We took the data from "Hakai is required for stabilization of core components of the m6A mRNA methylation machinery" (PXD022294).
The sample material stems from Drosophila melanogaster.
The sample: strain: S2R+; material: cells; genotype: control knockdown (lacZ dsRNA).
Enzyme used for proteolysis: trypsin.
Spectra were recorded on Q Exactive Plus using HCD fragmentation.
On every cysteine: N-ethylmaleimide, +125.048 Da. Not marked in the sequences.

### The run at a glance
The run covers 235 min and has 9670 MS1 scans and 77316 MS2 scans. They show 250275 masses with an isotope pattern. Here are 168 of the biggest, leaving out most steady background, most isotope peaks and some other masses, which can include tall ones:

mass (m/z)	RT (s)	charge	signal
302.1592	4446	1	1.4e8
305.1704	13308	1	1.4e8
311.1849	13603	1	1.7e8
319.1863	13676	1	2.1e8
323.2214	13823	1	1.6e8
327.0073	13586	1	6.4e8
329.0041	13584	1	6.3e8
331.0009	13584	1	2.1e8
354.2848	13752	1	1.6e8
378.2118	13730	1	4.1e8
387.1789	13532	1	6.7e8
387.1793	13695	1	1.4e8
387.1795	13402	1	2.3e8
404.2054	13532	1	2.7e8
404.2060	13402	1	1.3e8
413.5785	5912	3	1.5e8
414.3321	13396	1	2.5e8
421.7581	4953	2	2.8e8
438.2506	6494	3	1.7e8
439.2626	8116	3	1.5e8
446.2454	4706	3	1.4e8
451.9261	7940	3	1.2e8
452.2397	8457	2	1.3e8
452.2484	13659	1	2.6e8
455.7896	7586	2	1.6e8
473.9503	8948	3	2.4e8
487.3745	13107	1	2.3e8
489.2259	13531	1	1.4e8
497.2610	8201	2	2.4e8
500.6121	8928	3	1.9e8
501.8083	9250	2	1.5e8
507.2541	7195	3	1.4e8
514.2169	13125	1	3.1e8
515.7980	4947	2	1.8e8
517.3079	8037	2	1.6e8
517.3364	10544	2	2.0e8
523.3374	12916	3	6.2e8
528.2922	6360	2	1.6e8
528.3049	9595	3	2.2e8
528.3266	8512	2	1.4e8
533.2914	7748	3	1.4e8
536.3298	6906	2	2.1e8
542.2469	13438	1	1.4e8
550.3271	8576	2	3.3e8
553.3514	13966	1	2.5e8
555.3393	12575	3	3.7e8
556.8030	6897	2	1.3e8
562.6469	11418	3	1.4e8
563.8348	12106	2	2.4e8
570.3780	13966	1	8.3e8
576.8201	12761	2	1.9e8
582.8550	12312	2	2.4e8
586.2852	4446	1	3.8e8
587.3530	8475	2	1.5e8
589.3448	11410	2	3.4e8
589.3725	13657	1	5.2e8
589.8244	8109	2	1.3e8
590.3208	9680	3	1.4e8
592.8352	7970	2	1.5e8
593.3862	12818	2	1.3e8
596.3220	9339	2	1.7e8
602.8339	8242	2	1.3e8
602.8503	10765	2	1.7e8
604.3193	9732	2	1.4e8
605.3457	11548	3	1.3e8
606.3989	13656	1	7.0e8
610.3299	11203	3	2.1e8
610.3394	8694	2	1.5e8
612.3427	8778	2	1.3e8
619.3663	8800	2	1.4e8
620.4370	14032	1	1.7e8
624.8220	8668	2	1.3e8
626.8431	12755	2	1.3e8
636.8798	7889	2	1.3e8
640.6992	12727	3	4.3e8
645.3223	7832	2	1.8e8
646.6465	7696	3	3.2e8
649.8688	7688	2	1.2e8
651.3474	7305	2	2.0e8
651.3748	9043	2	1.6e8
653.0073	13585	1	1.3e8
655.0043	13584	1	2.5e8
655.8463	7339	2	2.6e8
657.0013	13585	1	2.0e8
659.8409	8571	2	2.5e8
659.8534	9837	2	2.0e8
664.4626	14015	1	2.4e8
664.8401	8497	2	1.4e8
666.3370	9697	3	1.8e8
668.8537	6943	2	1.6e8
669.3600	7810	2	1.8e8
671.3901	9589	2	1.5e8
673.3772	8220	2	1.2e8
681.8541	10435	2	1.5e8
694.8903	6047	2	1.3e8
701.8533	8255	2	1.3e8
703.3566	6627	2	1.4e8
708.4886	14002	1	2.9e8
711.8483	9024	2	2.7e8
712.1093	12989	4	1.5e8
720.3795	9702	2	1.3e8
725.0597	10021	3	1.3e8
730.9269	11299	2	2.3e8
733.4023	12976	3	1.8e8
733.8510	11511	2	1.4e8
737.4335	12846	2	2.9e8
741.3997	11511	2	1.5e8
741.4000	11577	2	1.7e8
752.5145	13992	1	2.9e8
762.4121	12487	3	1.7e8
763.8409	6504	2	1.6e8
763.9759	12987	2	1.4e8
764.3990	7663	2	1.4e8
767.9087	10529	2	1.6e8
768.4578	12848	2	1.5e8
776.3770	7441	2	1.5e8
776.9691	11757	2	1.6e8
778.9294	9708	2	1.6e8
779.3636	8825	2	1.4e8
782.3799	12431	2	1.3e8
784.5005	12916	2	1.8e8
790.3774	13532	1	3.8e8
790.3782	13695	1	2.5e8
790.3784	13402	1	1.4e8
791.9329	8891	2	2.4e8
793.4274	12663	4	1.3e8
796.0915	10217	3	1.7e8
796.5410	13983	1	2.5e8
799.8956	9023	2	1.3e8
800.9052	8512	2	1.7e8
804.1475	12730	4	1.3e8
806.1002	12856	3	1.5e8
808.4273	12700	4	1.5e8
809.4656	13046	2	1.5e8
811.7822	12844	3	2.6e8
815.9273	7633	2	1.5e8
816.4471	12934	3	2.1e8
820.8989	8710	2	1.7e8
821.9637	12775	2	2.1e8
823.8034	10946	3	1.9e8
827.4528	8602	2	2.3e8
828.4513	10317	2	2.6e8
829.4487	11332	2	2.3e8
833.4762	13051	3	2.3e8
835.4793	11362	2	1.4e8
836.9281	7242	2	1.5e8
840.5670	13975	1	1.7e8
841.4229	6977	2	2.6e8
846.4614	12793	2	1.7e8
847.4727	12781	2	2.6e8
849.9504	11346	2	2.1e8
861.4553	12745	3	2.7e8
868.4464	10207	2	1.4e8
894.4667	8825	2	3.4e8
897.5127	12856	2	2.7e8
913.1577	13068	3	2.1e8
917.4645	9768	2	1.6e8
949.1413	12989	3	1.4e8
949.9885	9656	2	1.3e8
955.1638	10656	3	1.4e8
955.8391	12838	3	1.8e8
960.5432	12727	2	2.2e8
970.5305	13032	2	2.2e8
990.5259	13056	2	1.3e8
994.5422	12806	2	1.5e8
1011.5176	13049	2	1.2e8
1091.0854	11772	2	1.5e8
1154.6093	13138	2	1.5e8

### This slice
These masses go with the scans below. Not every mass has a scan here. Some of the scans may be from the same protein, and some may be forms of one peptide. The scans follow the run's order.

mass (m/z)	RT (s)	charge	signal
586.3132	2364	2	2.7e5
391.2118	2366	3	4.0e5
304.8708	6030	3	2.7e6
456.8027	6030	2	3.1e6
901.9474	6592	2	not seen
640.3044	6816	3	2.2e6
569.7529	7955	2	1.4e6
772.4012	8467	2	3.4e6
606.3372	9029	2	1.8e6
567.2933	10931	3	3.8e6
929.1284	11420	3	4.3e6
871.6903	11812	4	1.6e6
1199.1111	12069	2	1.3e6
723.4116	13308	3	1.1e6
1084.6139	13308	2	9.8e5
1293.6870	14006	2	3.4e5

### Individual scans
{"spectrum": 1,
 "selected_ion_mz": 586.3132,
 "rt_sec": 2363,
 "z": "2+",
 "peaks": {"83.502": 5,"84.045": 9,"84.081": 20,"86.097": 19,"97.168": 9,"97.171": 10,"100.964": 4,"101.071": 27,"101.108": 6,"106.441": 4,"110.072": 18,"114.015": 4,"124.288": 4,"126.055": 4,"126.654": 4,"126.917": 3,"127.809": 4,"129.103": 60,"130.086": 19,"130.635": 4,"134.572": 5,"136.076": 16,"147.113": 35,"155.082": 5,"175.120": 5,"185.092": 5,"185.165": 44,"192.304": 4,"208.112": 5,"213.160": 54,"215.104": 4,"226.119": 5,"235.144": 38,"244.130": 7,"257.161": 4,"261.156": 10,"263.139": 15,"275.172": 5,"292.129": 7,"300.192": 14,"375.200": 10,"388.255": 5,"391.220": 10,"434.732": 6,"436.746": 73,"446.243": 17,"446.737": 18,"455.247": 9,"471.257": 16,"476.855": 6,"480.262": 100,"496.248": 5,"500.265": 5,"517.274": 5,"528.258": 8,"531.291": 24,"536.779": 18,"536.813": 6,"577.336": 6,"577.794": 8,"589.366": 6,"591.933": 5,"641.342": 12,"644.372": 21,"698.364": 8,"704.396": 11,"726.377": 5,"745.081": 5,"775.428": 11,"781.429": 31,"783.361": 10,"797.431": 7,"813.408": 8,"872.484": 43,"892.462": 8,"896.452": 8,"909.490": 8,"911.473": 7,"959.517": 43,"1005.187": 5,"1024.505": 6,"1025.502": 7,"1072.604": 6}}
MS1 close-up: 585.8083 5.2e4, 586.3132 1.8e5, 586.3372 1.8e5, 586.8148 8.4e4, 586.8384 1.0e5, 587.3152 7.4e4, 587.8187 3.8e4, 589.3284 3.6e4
Top hit: VYQHLGVNNK, probability 99%
Source protein: Probable phosphorylase b kinase regulatory subunit beta (CG8475, Q9VLS1)
Fragment ions: 84.045 imm. Q-17; 84.081 imm. K-17; 86.097 imm. L/I; 101.071 imm. Q; 101.108 imm. K; 110.072 imm. H; 129.103 y1-18; 130.086 y1-17; 136.076 imm. Y; 147.113 y1; 235.144 a2; 244.130 y2-17; 261.156 y2; 263.139 b2; 375.200 y3; 391.220 y7^2; 446.737 y8-17^2; 455.247 y8^2; 500.265 a4; 528.258 b4; 531.291 y5; 536.779 y9^2; 577.794 prec-17^2; 641.342 b5; 644.372 y6; 698.364 b6; 781.429 y7; 797.431 b7; 892.462 y8-17; 909.490 y8; 911.473 b8

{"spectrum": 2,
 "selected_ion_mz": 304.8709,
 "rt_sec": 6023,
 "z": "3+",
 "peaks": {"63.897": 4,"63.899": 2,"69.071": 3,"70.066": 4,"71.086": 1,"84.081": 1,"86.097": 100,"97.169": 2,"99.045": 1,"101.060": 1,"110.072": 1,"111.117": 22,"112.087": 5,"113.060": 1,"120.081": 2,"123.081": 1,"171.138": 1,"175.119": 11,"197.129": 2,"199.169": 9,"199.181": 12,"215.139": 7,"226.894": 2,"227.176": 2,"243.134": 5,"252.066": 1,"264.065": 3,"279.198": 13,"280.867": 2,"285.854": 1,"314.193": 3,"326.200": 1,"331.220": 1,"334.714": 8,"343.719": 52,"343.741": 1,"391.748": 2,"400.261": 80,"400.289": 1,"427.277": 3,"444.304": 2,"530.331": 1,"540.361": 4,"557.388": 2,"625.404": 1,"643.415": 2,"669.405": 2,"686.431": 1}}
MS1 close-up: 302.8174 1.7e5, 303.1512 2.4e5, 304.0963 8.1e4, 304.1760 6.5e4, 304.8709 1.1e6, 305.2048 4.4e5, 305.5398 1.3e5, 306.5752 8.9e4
Top hit: LLELIRR, probability 90%
Fragment ions: 86.097 imm. L/I; 112.087 imm. R-17; 175.119 y1; 199.181 a2; 215.139 internal LE-28; 227.176 b2; 243.134 internal LE; 279.198 y4^2; 314.193 y2-17; 331.220 y2; 334.714 y5-18^2; 343.719 y5^2; 391.748 y6-17^2; 400.261 y6^2; 427.277 y3-17; 444.304 y3; 540.361 y4-17; 557.388 y4; 669.405 y5-17; 686.431 y5

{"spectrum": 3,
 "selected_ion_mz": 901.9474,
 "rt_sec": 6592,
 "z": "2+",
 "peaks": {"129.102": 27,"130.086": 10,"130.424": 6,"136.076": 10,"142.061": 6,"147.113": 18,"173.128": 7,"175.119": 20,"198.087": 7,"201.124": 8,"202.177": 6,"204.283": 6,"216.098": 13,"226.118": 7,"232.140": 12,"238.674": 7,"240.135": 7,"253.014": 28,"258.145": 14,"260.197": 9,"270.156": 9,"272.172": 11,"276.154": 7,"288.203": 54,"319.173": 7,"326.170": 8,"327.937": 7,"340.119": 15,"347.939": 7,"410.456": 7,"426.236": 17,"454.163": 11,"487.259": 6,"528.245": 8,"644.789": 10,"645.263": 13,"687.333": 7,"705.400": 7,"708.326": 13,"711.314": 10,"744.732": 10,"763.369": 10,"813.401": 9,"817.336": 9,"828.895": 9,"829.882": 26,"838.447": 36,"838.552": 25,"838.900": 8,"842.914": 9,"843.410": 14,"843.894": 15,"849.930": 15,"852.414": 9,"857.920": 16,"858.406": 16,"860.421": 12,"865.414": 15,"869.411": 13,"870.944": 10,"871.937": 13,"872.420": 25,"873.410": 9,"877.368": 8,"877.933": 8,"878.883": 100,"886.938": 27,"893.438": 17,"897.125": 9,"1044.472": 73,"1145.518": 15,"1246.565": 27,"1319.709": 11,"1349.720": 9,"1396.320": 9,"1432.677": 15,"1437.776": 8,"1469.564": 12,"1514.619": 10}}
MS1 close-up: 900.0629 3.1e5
Top hit: SLGLSVTTPGGSSGAPDSGR, probability 90%
Source protein: Probable phosphorylase b kinase regulatory subunit beta (CG8475, Q9VLS1)
Fragment ions: 173.128 a2; 175.119 y1; 198.087 internal SGA-18; 201.124 b2; 216.098 internal SGA; 226.118 internal GAP; 232.140 y2; 240.135 b3-18; 258.145 b3; 319.173 y3; 708.326 y16-17^2; 893.438 prec-17^2; 1044.472 y12; 1145.518 y13; 1246.565 y14; 1432.677 y16

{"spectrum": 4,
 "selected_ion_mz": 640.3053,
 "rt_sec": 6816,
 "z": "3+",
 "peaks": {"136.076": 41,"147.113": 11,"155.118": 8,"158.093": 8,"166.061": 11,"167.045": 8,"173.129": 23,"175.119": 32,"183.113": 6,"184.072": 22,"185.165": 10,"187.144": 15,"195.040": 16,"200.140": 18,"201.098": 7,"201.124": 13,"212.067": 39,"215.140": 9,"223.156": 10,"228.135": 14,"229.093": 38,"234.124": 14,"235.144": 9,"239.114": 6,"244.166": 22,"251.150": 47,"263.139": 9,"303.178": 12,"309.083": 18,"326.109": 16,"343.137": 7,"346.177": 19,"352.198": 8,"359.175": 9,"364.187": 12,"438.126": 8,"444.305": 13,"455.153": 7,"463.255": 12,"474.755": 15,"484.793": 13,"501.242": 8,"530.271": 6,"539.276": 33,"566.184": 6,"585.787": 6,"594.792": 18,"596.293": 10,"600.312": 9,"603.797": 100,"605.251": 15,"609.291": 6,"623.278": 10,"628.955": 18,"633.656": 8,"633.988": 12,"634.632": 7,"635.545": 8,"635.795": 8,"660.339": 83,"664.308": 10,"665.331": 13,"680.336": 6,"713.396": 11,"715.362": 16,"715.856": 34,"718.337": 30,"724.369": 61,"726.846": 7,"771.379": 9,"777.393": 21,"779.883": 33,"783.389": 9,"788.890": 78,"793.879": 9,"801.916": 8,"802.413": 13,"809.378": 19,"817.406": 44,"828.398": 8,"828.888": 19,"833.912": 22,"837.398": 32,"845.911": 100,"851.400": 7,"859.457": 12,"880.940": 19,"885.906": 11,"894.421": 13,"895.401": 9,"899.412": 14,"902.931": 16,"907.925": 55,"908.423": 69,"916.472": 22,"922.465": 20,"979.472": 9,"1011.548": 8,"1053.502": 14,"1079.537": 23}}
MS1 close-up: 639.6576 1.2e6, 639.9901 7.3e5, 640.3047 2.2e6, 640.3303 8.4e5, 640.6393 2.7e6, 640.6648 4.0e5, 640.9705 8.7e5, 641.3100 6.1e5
Top hit: NNNEQIEEFQNDLRR, probability 99%
Source protein: Probable phosphorylase b kinase regulatory subunit beta (CG8475, Q9VLS1)
Fragment ions: 158.093 y1-17; 175.119 y1; 201.098 a2; 212.067 b2-17; 229.093 b2; 326.109 b3-17; 343.137 b3; 444.305 y3; 455.153 b4-17; 474.755 y7^2; 530.271 y8-18^2; 539.276 y8^2; 594.792 y9-18^2; 603.797 y9^2; 634.632 prec-17^3; 660.339 y10^2; 715.362 y11-18^2; 715.856 y11-17^2; 724.369 y11^2; 779.883 y12-18^2; 788.890 y12^2; 837.398 y13-17^2; 845.911 y13^2; 894.421 y14-17^2; 902.931 y14^2

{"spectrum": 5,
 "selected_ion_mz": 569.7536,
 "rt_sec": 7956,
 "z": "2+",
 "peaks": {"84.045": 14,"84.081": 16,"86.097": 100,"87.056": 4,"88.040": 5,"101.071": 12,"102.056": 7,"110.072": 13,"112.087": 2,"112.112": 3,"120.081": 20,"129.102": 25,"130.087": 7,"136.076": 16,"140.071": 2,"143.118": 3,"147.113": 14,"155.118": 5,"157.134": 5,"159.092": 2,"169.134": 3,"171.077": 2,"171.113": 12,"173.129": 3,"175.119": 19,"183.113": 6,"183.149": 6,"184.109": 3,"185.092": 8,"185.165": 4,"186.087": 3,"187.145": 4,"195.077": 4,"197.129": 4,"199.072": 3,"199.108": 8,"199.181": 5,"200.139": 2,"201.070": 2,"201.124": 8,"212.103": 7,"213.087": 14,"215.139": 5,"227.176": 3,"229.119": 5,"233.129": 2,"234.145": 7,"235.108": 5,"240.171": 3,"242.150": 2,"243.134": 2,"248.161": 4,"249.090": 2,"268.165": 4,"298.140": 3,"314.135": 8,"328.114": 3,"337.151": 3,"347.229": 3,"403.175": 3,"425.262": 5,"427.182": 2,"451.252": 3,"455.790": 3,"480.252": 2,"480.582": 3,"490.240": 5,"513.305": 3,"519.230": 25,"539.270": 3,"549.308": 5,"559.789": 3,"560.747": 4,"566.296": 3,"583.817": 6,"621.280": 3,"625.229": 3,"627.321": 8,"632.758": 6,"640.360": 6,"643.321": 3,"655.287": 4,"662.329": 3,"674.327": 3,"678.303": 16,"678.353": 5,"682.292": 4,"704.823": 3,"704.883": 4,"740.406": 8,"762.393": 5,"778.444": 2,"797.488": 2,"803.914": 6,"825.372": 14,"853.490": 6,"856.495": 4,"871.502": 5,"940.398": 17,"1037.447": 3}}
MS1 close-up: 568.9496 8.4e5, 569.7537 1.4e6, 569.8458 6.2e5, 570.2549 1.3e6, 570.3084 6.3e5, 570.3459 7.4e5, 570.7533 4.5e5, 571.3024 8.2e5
Top hit: TPDFGMWER, probability 99%
Source protein: Probable phosphorylase b kinase regulatory subunit beta (CG8475, Q9VLS1)
Fragment ions: 84.045 imm. E-18; 88.040 imm. D; 102.056 imm. E; 112.087 imm. R-17; 120.081 imm. F; 159.092 imm. W; 171.113 a2; 175.119 y1; 199.108 b2; 314.135 b3; 490.240 y3; 519.230 y8^2; 560.747 prec-18^2; 621.280 y4; 678.303 y5; 825.372 y6; 940.398 y7; 1037.447 y8
Looks chimeric with: M[Oxidation]EYANVQLLSDHLR (3+), giving 425.262 y3; 625.229 b5; 627.321 y5; 740.406 y6; 853.490 y7

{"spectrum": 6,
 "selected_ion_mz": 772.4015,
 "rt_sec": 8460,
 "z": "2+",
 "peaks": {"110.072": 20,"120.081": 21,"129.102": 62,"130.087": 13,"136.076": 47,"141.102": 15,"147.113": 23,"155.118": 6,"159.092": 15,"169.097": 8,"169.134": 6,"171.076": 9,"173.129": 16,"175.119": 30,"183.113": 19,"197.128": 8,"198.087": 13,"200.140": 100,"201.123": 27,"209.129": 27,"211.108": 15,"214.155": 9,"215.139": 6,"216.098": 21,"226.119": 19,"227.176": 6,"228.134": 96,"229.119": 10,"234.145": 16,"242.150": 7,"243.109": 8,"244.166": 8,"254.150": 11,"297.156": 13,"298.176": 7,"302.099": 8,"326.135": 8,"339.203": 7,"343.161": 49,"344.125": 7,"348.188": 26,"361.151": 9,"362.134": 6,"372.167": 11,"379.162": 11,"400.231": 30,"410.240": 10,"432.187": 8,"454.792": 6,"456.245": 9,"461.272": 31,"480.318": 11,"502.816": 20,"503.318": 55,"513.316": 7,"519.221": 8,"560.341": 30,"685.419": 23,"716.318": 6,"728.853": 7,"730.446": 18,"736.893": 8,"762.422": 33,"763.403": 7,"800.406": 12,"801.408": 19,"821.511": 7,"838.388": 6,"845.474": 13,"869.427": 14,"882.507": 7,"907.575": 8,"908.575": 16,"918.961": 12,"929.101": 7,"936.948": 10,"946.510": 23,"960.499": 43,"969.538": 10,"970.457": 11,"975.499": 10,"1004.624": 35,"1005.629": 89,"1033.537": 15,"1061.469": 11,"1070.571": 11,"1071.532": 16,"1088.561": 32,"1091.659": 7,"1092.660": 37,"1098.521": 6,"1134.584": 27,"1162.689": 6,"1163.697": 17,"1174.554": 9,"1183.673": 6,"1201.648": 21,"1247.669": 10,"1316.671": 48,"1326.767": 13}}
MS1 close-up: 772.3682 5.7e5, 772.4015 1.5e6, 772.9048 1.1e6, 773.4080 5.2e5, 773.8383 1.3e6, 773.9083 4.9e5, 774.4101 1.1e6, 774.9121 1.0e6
Top hit: NLDLQDDGIVLNSK, probability 99%
Source protein: RE28271p (Dmel\CG5726, Q7JRH5)
Fragment ions: 129.102 y1-18; 130.087 y1-17; 147.113 y1; 200.140 a2; 211.108 b2-17; 228.134 b2; 234.145 y2; 326.135 b3-17; 343.161 b3; 348.188 y3; 456.245 b4; 461.272 y4; 560.341 y5; 730.446 y7; 763.403 prec-18^2; 845.474 y8; 960.499 y9; 1071.532 y10-17; 1088.561 y10; 1201.648 y11; 1316.671 y12

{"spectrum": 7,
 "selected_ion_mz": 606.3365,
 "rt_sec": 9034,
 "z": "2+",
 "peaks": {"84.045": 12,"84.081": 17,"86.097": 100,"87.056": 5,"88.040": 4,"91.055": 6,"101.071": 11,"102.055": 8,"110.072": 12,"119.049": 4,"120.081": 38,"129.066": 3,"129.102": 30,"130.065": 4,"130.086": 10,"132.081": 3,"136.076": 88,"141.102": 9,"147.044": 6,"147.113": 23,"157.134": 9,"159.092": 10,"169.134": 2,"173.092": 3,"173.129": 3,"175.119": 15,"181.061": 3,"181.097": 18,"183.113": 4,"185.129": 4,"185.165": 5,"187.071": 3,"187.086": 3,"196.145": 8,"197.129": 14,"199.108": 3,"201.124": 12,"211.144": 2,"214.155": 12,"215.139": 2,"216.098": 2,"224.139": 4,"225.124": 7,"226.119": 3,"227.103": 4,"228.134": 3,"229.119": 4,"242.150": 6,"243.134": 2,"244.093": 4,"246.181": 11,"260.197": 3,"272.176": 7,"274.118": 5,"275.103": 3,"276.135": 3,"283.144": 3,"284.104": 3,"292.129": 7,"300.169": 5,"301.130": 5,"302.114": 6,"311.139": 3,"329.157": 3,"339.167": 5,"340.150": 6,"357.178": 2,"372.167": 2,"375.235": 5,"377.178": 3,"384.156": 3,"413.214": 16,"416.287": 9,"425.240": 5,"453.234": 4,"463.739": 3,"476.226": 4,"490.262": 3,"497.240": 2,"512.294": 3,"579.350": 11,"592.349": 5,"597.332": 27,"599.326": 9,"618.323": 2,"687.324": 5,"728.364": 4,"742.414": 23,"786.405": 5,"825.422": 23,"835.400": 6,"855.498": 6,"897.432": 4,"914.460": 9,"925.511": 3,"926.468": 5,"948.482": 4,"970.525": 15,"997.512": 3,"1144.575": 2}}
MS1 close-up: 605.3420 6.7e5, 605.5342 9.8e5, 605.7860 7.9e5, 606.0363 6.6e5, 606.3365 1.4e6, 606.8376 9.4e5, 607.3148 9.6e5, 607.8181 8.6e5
Top hit: QLDIYYGIVK, probability 99%
Source protein: Probable phosphorylase b kinase regulatory subunit beta (CG8475, Q9VLS1)
Fragment ions: 84.045 imm. Q-17; 84.081 imm. K-17; 86.097 imm. L/I; 88.040 imm. D; 101.071 a1; 129.102 y1-18; 130.086 y1-17; 136.076 imm. Y; 147.113 y1; 201.124 internal LD-28; 214.155 a2; 224.139 b2-18; 225.124 b2-17; 229.119 internal LD; 242.150 b2; 246.181 y2; 339.167 b3-18; 340.150 b3-17; 357.178 b3; 384.156 internal YYG; 416.287 y4; 453.234 b4-17; 497.240 internal IYYG; 579.350 y5; 597.332 prec-18^2; 742.414 y6; 835.400 b7-18; 855.498 y7; 948.482 b8-18; 970.525 y8

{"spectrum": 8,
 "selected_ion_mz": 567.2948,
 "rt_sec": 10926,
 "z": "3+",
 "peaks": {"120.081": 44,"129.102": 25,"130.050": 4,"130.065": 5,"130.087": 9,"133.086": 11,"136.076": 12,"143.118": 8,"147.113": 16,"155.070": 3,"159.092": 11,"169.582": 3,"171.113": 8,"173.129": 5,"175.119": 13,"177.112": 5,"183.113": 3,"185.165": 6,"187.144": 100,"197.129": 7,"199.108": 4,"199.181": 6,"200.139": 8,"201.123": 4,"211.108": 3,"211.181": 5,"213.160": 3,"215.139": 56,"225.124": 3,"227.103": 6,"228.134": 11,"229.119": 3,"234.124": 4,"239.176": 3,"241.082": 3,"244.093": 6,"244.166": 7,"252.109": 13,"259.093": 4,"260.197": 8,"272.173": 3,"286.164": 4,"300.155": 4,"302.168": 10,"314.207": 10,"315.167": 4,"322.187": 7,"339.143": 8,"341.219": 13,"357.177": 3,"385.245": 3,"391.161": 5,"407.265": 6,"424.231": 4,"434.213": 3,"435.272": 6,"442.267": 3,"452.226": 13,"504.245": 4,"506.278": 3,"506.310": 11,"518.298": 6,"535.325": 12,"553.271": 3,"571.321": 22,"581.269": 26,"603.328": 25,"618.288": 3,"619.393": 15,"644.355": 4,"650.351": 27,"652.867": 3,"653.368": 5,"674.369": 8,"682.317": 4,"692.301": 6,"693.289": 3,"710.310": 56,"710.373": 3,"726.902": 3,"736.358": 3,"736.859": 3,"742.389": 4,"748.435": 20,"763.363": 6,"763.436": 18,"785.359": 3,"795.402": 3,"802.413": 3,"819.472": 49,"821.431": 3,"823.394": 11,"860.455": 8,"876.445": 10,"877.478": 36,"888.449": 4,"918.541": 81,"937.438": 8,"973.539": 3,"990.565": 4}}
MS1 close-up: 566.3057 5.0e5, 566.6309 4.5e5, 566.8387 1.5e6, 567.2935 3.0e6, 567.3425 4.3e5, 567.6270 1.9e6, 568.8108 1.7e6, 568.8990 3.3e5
Top hit: HNSLEEINLDQFLK, probability 99%
Source protein: Probable phosphorylase b kinase regulatory subunit beta (CG8475, Q9VLS1)
Fragment ions: 120.081 imm. F; 129.102 y1-18; 130.087 y1-17; 147.113 y1; 252.109 b2; 260.197 y2; 315.167 internal NSL; 339.143 b3; 341.219 internal INL; 357.177 internal EIN; 391.161 internal DQF; 407.265 y3; 424.231 a4; 434.213 b4-18; 452.226 b4; 504.245 internal LDQF; 518.298 y4-17; 535.325 y4; 553.271 a5; 581.269 b5; 650.351 y5; 682.317 a6; 692.301 b6-18; 693.289 b6-17; 710.310 b6; 763.436 y6; 795.402 a7; 823.394 b7; 860.455 y7-17; 877.478 y7; 937.438 b8; 973.539 y8-17; 990.565 y8
Looks chimeric with: TIVAEIAIFR (2+), giving 175.119 y1; 215.139 b2; 314.207 b3; 322.187 y2; 385.245 b4; 435.272 y3; 506.310 y4; 619.393 y5; 748.435 y6; 819.472 y7; 918.541 y8

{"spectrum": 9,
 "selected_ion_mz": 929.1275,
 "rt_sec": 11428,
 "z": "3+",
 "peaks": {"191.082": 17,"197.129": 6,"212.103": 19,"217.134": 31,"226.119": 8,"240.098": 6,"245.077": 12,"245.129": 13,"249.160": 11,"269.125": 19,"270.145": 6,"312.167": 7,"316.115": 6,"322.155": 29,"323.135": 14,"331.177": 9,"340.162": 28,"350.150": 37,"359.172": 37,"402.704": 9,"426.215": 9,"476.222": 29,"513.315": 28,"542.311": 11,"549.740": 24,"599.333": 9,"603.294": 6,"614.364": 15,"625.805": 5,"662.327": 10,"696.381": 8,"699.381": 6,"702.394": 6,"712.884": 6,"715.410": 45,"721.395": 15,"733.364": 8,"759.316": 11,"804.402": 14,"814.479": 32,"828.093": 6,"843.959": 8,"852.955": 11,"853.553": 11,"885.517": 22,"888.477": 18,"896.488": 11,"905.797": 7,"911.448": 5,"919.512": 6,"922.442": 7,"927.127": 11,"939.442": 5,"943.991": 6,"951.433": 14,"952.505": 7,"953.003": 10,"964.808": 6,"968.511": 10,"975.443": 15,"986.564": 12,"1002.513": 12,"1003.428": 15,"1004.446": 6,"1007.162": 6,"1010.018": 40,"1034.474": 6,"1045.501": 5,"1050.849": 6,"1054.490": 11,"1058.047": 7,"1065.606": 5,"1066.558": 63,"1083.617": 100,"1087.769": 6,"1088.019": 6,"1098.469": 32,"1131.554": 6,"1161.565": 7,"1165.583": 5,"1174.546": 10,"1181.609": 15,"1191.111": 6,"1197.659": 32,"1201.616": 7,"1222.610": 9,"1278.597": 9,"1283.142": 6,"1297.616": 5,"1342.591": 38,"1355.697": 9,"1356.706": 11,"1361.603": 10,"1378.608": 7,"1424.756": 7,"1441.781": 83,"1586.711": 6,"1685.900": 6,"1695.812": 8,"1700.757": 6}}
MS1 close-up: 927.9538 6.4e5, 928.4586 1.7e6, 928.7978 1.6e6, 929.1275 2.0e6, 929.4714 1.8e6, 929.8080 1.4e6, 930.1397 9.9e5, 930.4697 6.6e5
Top hit: no reliable match

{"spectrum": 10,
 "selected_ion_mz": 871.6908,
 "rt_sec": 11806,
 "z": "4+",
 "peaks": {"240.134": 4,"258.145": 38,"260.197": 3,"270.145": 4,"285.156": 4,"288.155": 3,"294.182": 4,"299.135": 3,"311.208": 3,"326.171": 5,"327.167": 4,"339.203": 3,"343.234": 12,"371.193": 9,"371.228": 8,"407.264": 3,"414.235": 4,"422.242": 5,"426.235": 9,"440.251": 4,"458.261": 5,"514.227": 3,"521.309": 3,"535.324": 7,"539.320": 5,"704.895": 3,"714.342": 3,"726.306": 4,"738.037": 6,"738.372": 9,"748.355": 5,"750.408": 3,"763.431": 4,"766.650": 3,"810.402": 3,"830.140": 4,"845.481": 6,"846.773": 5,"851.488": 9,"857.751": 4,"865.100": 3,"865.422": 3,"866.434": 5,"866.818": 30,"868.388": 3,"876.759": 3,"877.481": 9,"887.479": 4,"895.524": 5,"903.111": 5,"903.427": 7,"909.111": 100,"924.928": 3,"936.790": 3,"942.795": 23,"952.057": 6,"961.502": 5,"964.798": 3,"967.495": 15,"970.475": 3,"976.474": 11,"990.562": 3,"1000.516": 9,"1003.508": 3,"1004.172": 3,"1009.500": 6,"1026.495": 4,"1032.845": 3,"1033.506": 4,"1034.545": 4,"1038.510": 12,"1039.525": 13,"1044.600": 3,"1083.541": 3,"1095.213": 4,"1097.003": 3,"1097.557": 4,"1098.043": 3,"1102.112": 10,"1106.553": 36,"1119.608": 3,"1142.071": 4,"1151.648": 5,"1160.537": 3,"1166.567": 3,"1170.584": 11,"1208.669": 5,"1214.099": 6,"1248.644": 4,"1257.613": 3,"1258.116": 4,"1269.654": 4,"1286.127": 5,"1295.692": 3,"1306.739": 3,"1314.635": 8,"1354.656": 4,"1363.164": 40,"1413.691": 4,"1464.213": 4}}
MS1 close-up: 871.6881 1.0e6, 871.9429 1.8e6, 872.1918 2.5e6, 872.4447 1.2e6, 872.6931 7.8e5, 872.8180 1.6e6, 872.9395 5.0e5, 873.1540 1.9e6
Relative to scan 8, the neutral mass is about 1783.87 Da heavier. The peaks in common include scan 8's y2, y3, y4, y6, y7 and y8.
Top hit: SLGLSVTTPGGSSGAPDSGRHNSLEEINLDQFLK, probability 99%
Source protein: Probable phosphorylase b kinase regulatory subunit beta (CG8475, Q9VLS1)
Fragment ions: 240.134 b3-18; 258.145 b3; 260.197 y2; 270.145 internal SVT-18; 288.155 internal SVT; 299.135 internal PGGS; 343.234 a4; 371.228 b4; 407.264 y3; 440.251 b5-18; 458.261 b5; 535.324 y4; 539.320 b6-18; 738.037 y19^3; 738.372 y19^3+i; 763.431 y6; 857.751 y24^3; 876.759 y25^3; 877.481 y7; 909.111 y26^3; 942.795 y27^3; 976.474 y28^3; 990.562 y8; 1000.516 y17^2; 1009.500 y29^3; 1026.495 b31^3; 1038.510 y30^3; 1095.213 y32^3; 1097.557 y19-18^2; 1098.043 y19-17^2; 1106.553 y19^2; 1119.608 y9; 1142.071 y20^2; 1170.584 y21^2; 1214.099 y22^2; 1248.644 y10; 1257.613 y23^2; 1258.116 y23^2+i; 1286.127 y24^2; 1314.635 y25^2; 1354.656 y26-17^2; 1363.164 y26^2; 1413.691 y27^2; 1464.213 y28^2

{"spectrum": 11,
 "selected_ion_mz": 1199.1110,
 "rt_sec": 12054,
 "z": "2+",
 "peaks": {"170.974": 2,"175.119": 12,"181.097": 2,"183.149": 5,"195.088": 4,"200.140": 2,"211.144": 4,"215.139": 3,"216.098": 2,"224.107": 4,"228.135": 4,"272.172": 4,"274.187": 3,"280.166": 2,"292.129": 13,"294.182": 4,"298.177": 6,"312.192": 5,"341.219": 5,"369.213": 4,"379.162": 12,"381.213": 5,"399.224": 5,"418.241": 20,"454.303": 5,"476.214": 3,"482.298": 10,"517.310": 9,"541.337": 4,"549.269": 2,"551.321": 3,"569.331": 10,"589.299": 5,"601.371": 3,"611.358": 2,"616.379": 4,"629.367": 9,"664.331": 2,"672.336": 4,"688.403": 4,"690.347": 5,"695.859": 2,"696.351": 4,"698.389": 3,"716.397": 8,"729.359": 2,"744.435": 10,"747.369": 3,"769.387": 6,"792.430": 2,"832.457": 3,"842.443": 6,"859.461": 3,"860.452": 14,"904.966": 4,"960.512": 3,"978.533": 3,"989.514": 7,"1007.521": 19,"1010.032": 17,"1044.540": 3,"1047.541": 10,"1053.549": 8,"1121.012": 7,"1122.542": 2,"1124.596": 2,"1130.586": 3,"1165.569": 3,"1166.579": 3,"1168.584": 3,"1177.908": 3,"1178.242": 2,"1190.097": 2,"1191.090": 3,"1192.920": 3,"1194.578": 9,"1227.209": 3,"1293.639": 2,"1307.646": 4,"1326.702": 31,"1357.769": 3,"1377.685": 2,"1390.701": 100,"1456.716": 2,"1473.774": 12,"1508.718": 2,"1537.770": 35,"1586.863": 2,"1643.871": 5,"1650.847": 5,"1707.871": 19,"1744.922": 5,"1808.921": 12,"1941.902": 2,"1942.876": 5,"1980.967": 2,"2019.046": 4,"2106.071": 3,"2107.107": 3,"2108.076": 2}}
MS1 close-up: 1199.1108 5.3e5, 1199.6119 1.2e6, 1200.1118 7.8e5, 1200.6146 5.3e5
Top hit: YQSPITGLFPVM[Oxidation]STDQVVGSVR, probability 99%
Source protein: Probable phosphorylase b kinase regulatory subunit beta (CG8475, Q9VLS1)
Fragment ions: 175.119 y1; 183.149 internal PI-28; 200.140 internal QV-28; 211.144 internal PI; 215.139 internal IT; 216.098 internal QS; 228.135 internal QV; 274.187 y2; 280.166 internal SPI-18; 292.129 b2; 294.182 internal PIT-18; 298.177 internal SPI; 312.192 internal PIT; 369.213 internal PITG; 379.162 b3; 399.224 internal SPIT; 418.241 y4; 476.214 b4; 482.298 internal PITGL; 517.310 y5; 589.299 b5; 616.379 y6; 629.367 internal PITGLF; 672.336 b6-18; 690.347 b6; 695.859 y13^2; 729.359 b7-18; 744.435 y7; 747.369 b7; 769.387 y14^2; 832.457 a8; 842.443 b8-18; 859.461 y8; 860.452 b8; 904.966 y17^2; 960.512 y9; 989.514 b9-18; 1007.521 b9; 1010.032 y19^2; 1044.540 y20-18^2; 1047.541 y10; 1053.549 y20^2; 1130.586 y11-64; 1190.097 prec-18^2; 1194.578 y11; 1293.639 y12; 1326.702 y13-64; 1390.701 y13; 1473.774 y14-64; 1537.770 y14; 1586.863 y15-64; 1643.871 y16-64; 1650.847 y15; 1707.871 y16; 1744.922 y17-64; 1808.921 y17; 2019.046 y19; 2106.071 y20

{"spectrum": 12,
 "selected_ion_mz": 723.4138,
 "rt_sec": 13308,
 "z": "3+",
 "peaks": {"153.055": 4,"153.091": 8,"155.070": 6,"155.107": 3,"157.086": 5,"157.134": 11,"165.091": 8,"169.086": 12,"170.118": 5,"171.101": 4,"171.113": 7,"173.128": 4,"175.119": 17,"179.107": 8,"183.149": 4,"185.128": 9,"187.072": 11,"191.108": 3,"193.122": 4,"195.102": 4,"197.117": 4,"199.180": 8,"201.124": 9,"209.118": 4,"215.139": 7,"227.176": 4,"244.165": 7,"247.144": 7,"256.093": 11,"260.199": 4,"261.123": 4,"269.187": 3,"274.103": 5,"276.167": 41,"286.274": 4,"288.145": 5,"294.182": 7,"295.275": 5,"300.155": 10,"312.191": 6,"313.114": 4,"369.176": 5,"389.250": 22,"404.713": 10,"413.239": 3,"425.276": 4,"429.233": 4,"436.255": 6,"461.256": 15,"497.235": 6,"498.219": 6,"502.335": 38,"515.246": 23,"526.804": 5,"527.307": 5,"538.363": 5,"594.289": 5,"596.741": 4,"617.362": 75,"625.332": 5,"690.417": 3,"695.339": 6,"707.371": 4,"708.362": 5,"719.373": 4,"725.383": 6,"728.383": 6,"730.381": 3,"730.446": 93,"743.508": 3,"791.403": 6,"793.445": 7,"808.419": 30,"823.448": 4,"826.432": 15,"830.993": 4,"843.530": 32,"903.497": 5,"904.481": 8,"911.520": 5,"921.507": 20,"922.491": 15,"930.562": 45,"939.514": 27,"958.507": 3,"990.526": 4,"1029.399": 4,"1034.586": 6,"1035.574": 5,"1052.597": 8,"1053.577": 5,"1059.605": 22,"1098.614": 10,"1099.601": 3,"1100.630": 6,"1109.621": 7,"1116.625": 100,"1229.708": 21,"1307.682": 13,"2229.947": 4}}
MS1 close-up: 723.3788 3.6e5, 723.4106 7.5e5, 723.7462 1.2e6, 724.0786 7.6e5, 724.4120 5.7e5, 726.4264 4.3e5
Top hit: LADNTPITILGESLLDLLTR, probability 99%
Source protein: RE28271p (Dmel\CG5726, Q7JRH5)
Fragment ions: 157.134 a2; 171.113 internal LG; 173.128 internal SL-28; 175.119 y1; 185.128 b2; 187.072 internal AD; 199.180 internal IL-28; 201.124 internal SL; 215.139 internal IT; 227.176 internal IL; 256.093 internal GES-18; 274.103 internal GES; 276.167 y2; 294.182 internal TPI-18; 300.155 b3; 312.191 internal TPI; 389.250 y3; 413.239 internal TPIT; 425.276 internal PITI; 429.233 internal SLLD; 497.235 b5-18; 498.219 b5-17; 502.335 y4; 515.246 b5; 538.363 internal PITIL; 594.289 b6-18; 617.362 y5; 707.371 b7-18; 708.362 b7-17; 725.383 b7; 730.446 y6; 808.419 b8-18; 826.432 b8; 843.530 y7; 911.520 a9; 921.507 b9-18; 922.491 b9-17; 930.562 y8; 939.514 b9; 1034.586 b10-18; 1035.574 b10-17; 1052.597 b10; 1059.605 y9; 1098.614 y10-18; 1099.601 y10-17; 1109.621 b11; 1116.625 y10; 1229.708 y11; 1307.682 b13-18

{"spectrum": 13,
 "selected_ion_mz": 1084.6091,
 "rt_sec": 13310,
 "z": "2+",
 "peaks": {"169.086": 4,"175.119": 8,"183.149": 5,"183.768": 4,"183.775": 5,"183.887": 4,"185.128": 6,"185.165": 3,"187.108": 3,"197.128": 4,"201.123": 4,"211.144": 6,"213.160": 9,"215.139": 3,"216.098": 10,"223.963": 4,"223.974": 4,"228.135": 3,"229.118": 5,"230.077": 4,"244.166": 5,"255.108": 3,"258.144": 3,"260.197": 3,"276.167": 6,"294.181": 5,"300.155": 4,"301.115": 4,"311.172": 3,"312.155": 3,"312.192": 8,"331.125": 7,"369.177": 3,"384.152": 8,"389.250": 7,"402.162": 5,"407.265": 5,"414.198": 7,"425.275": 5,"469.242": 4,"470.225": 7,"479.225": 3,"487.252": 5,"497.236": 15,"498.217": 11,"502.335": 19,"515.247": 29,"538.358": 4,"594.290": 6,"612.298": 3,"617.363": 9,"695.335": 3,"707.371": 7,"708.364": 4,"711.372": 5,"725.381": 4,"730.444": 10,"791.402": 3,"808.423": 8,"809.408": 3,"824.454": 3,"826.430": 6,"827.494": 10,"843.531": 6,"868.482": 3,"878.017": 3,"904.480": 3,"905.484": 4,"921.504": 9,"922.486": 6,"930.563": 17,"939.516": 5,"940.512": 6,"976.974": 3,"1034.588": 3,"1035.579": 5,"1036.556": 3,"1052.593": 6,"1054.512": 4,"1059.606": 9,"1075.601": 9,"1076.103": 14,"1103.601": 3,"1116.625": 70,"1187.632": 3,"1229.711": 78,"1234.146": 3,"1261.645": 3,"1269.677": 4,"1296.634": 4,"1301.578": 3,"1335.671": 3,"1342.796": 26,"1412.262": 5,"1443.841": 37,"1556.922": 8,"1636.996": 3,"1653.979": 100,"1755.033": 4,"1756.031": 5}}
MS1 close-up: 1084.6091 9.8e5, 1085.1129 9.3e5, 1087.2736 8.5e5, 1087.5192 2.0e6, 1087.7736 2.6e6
Same neutral mass as scan 12, at another charge and at about the same time. Shared peaks include scan 12's y4, y5, y6, y7, y8, y9, y10 and y11.
Top hit: LADNTPITILGESLLDLLTR, probability 99%
Source protein: RE28271p (Dmel\CG5726, Q7JRH5)
Fragment ions: 175.119 y1; 183.149 internal PI-28; 185.128 b2; 197.128 internal IT-18; 201.123 internal SL; 211.144 internal PI; 215.139 internal IT; 216.098 internal NT; 229.118 internal LD; 230.077 internal DN; 276.167 y2; 294.181 internal TPI-18; 300.155 b3; 301.115 internal ADN; 312.192 internal TPI; 331.125 internal DNT; 389.250 y3; 402.162 internal ADNT; 414.198 b4; 425.275 internal PITI; 487.252 a5; 497.236 b5-18; 498.217 b5-17; 502.335 y4; 515.247 b5; 538.358 internal PITIL; 594.290 b6-18; 612.298 b6; 617.363 y5; 707.371 b7-18; 725.381 b7; 730.444 y6; 808.423 b8-18; 809.408 b8-17; 826.430 b8; 827.494 y15^2; 843.531 y7; 878.017 y16^2; 921.504 b9-18; 922.486 b9-17; 930.563 y8; 939.516 b9; 940.512 b9+i; 1034.588 b10-18; 1035.579 b10-17; 1052.593 b10; 1059.606 y9; 1075.601 prec-18^2; 1076.103 prec-17^2; 1116.625 y10; 1229.711 y11; 1342.796 y12; 1443.841 y13; 1556.922 y14; 1653.979 y15; 1755.033 y16; 1756.031 y16+i

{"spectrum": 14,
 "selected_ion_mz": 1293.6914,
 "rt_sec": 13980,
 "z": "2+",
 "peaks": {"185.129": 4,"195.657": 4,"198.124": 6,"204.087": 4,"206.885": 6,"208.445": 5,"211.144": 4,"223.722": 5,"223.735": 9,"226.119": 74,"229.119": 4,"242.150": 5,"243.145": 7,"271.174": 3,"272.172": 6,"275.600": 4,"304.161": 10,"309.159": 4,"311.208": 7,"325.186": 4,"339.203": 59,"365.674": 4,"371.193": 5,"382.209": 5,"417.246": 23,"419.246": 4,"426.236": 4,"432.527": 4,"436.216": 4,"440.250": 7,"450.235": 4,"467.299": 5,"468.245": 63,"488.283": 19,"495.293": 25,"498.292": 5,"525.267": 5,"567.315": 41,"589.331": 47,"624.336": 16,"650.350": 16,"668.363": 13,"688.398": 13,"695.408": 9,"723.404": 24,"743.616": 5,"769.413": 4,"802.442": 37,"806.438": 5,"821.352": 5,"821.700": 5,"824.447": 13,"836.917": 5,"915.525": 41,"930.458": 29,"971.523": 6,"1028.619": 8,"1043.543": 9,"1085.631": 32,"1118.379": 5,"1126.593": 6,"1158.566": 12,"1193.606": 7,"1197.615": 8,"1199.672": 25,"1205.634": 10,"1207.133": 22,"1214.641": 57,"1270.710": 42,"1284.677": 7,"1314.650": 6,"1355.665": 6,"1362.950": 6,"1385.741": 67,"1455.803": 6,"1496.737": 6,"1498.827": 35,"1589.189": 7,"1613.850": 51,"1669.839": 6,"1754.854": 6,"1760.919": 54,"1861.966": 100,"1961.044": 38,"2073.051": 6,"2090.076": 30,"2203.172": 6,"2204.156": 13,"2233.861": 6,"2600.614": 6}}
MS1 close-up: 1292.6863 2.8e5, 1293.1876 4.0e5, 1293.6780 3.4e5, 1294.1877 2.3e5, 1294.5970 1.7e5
Top hit: no peptide assigned
Some peaks fit a peptide that may have been co-isolated: GVPQIEVTFDIDANGILNVTALER (2+), giving 304.161 y2; 382.209 b4; 417.246 y3; 488.283 y4; 495.293 b5; 589.331 y5; 624.336 b6; 688.398 y6; 723.404 b7; 802.442 y7; 824.447 b8; 915.525 y8; 971.523 b9; 1085.631 y10; 1199.672 y11; 1270.710 y12; 1314.650 b12; 1385.741 y13; 1498.827 y14; 1613.850 y15; 1669.839 b16; 1760.919 y16; 1861.966 y17; 1961.044 y18; 2090.076 y19; 2203.172 y20

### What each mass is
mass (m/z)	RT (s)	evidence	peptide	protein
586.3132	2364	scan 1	VYQHLGVNNK	CG8475
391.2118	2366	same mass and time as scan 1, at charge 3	VYQHLGVNNK	CG8475
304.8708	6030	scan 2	LLELIRR	-
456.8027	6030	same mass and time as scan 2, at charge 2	LLELIRR	-
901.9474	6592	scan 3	SLGLSVTTPGGSSGAPDSGR	CG8475
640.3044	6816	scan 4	NNNEQIEEFQNDLRR	CG8475
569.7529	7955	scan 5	TPDFGMWER	CG8475
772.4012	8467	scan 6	NLDLQDDGIVLNSK	RE28271p (Q7JRH5)
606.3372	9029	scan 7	QLDIYYGIVK	CG8475
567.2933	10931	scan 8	HNSLEEINLDQFLK	CG8475
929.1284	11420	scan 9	unassigned	-
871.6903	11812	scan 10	SLGLSVTTPGGSSGAPDSGRHNSLEEINLDQFLK	CG8475
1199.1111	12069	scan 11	YQSPITGLFPVM[Oxidation]STDQVVGSVR	CG8475
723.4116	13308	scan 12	LADNTPITILGESLLDLLTR	RE28271p (Q7JRH5)
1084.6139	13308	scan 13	LADNTPITILGESLLDLLTR	RE28271p (Q7JRH5)
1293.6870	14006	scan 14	unassigned	-

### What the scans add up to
- Scans 1, 3, 4, 5, 7, 8, 10 and 11: 8 peptides of Probable phosphorylase b kinase regulatory subunit beta (CG8475, Q9VLS1). These scans cover residues 7-40, 50-59, 65-86, 216-224, 381-395 and 524-533 of its 1093 residues.
- Scans 6, 12 and 13: 2 peptides of RE28271p (Dmel\CG5726, Q7JRH5). These scans cover residues 89-102 and 202-221 of its 766 residues.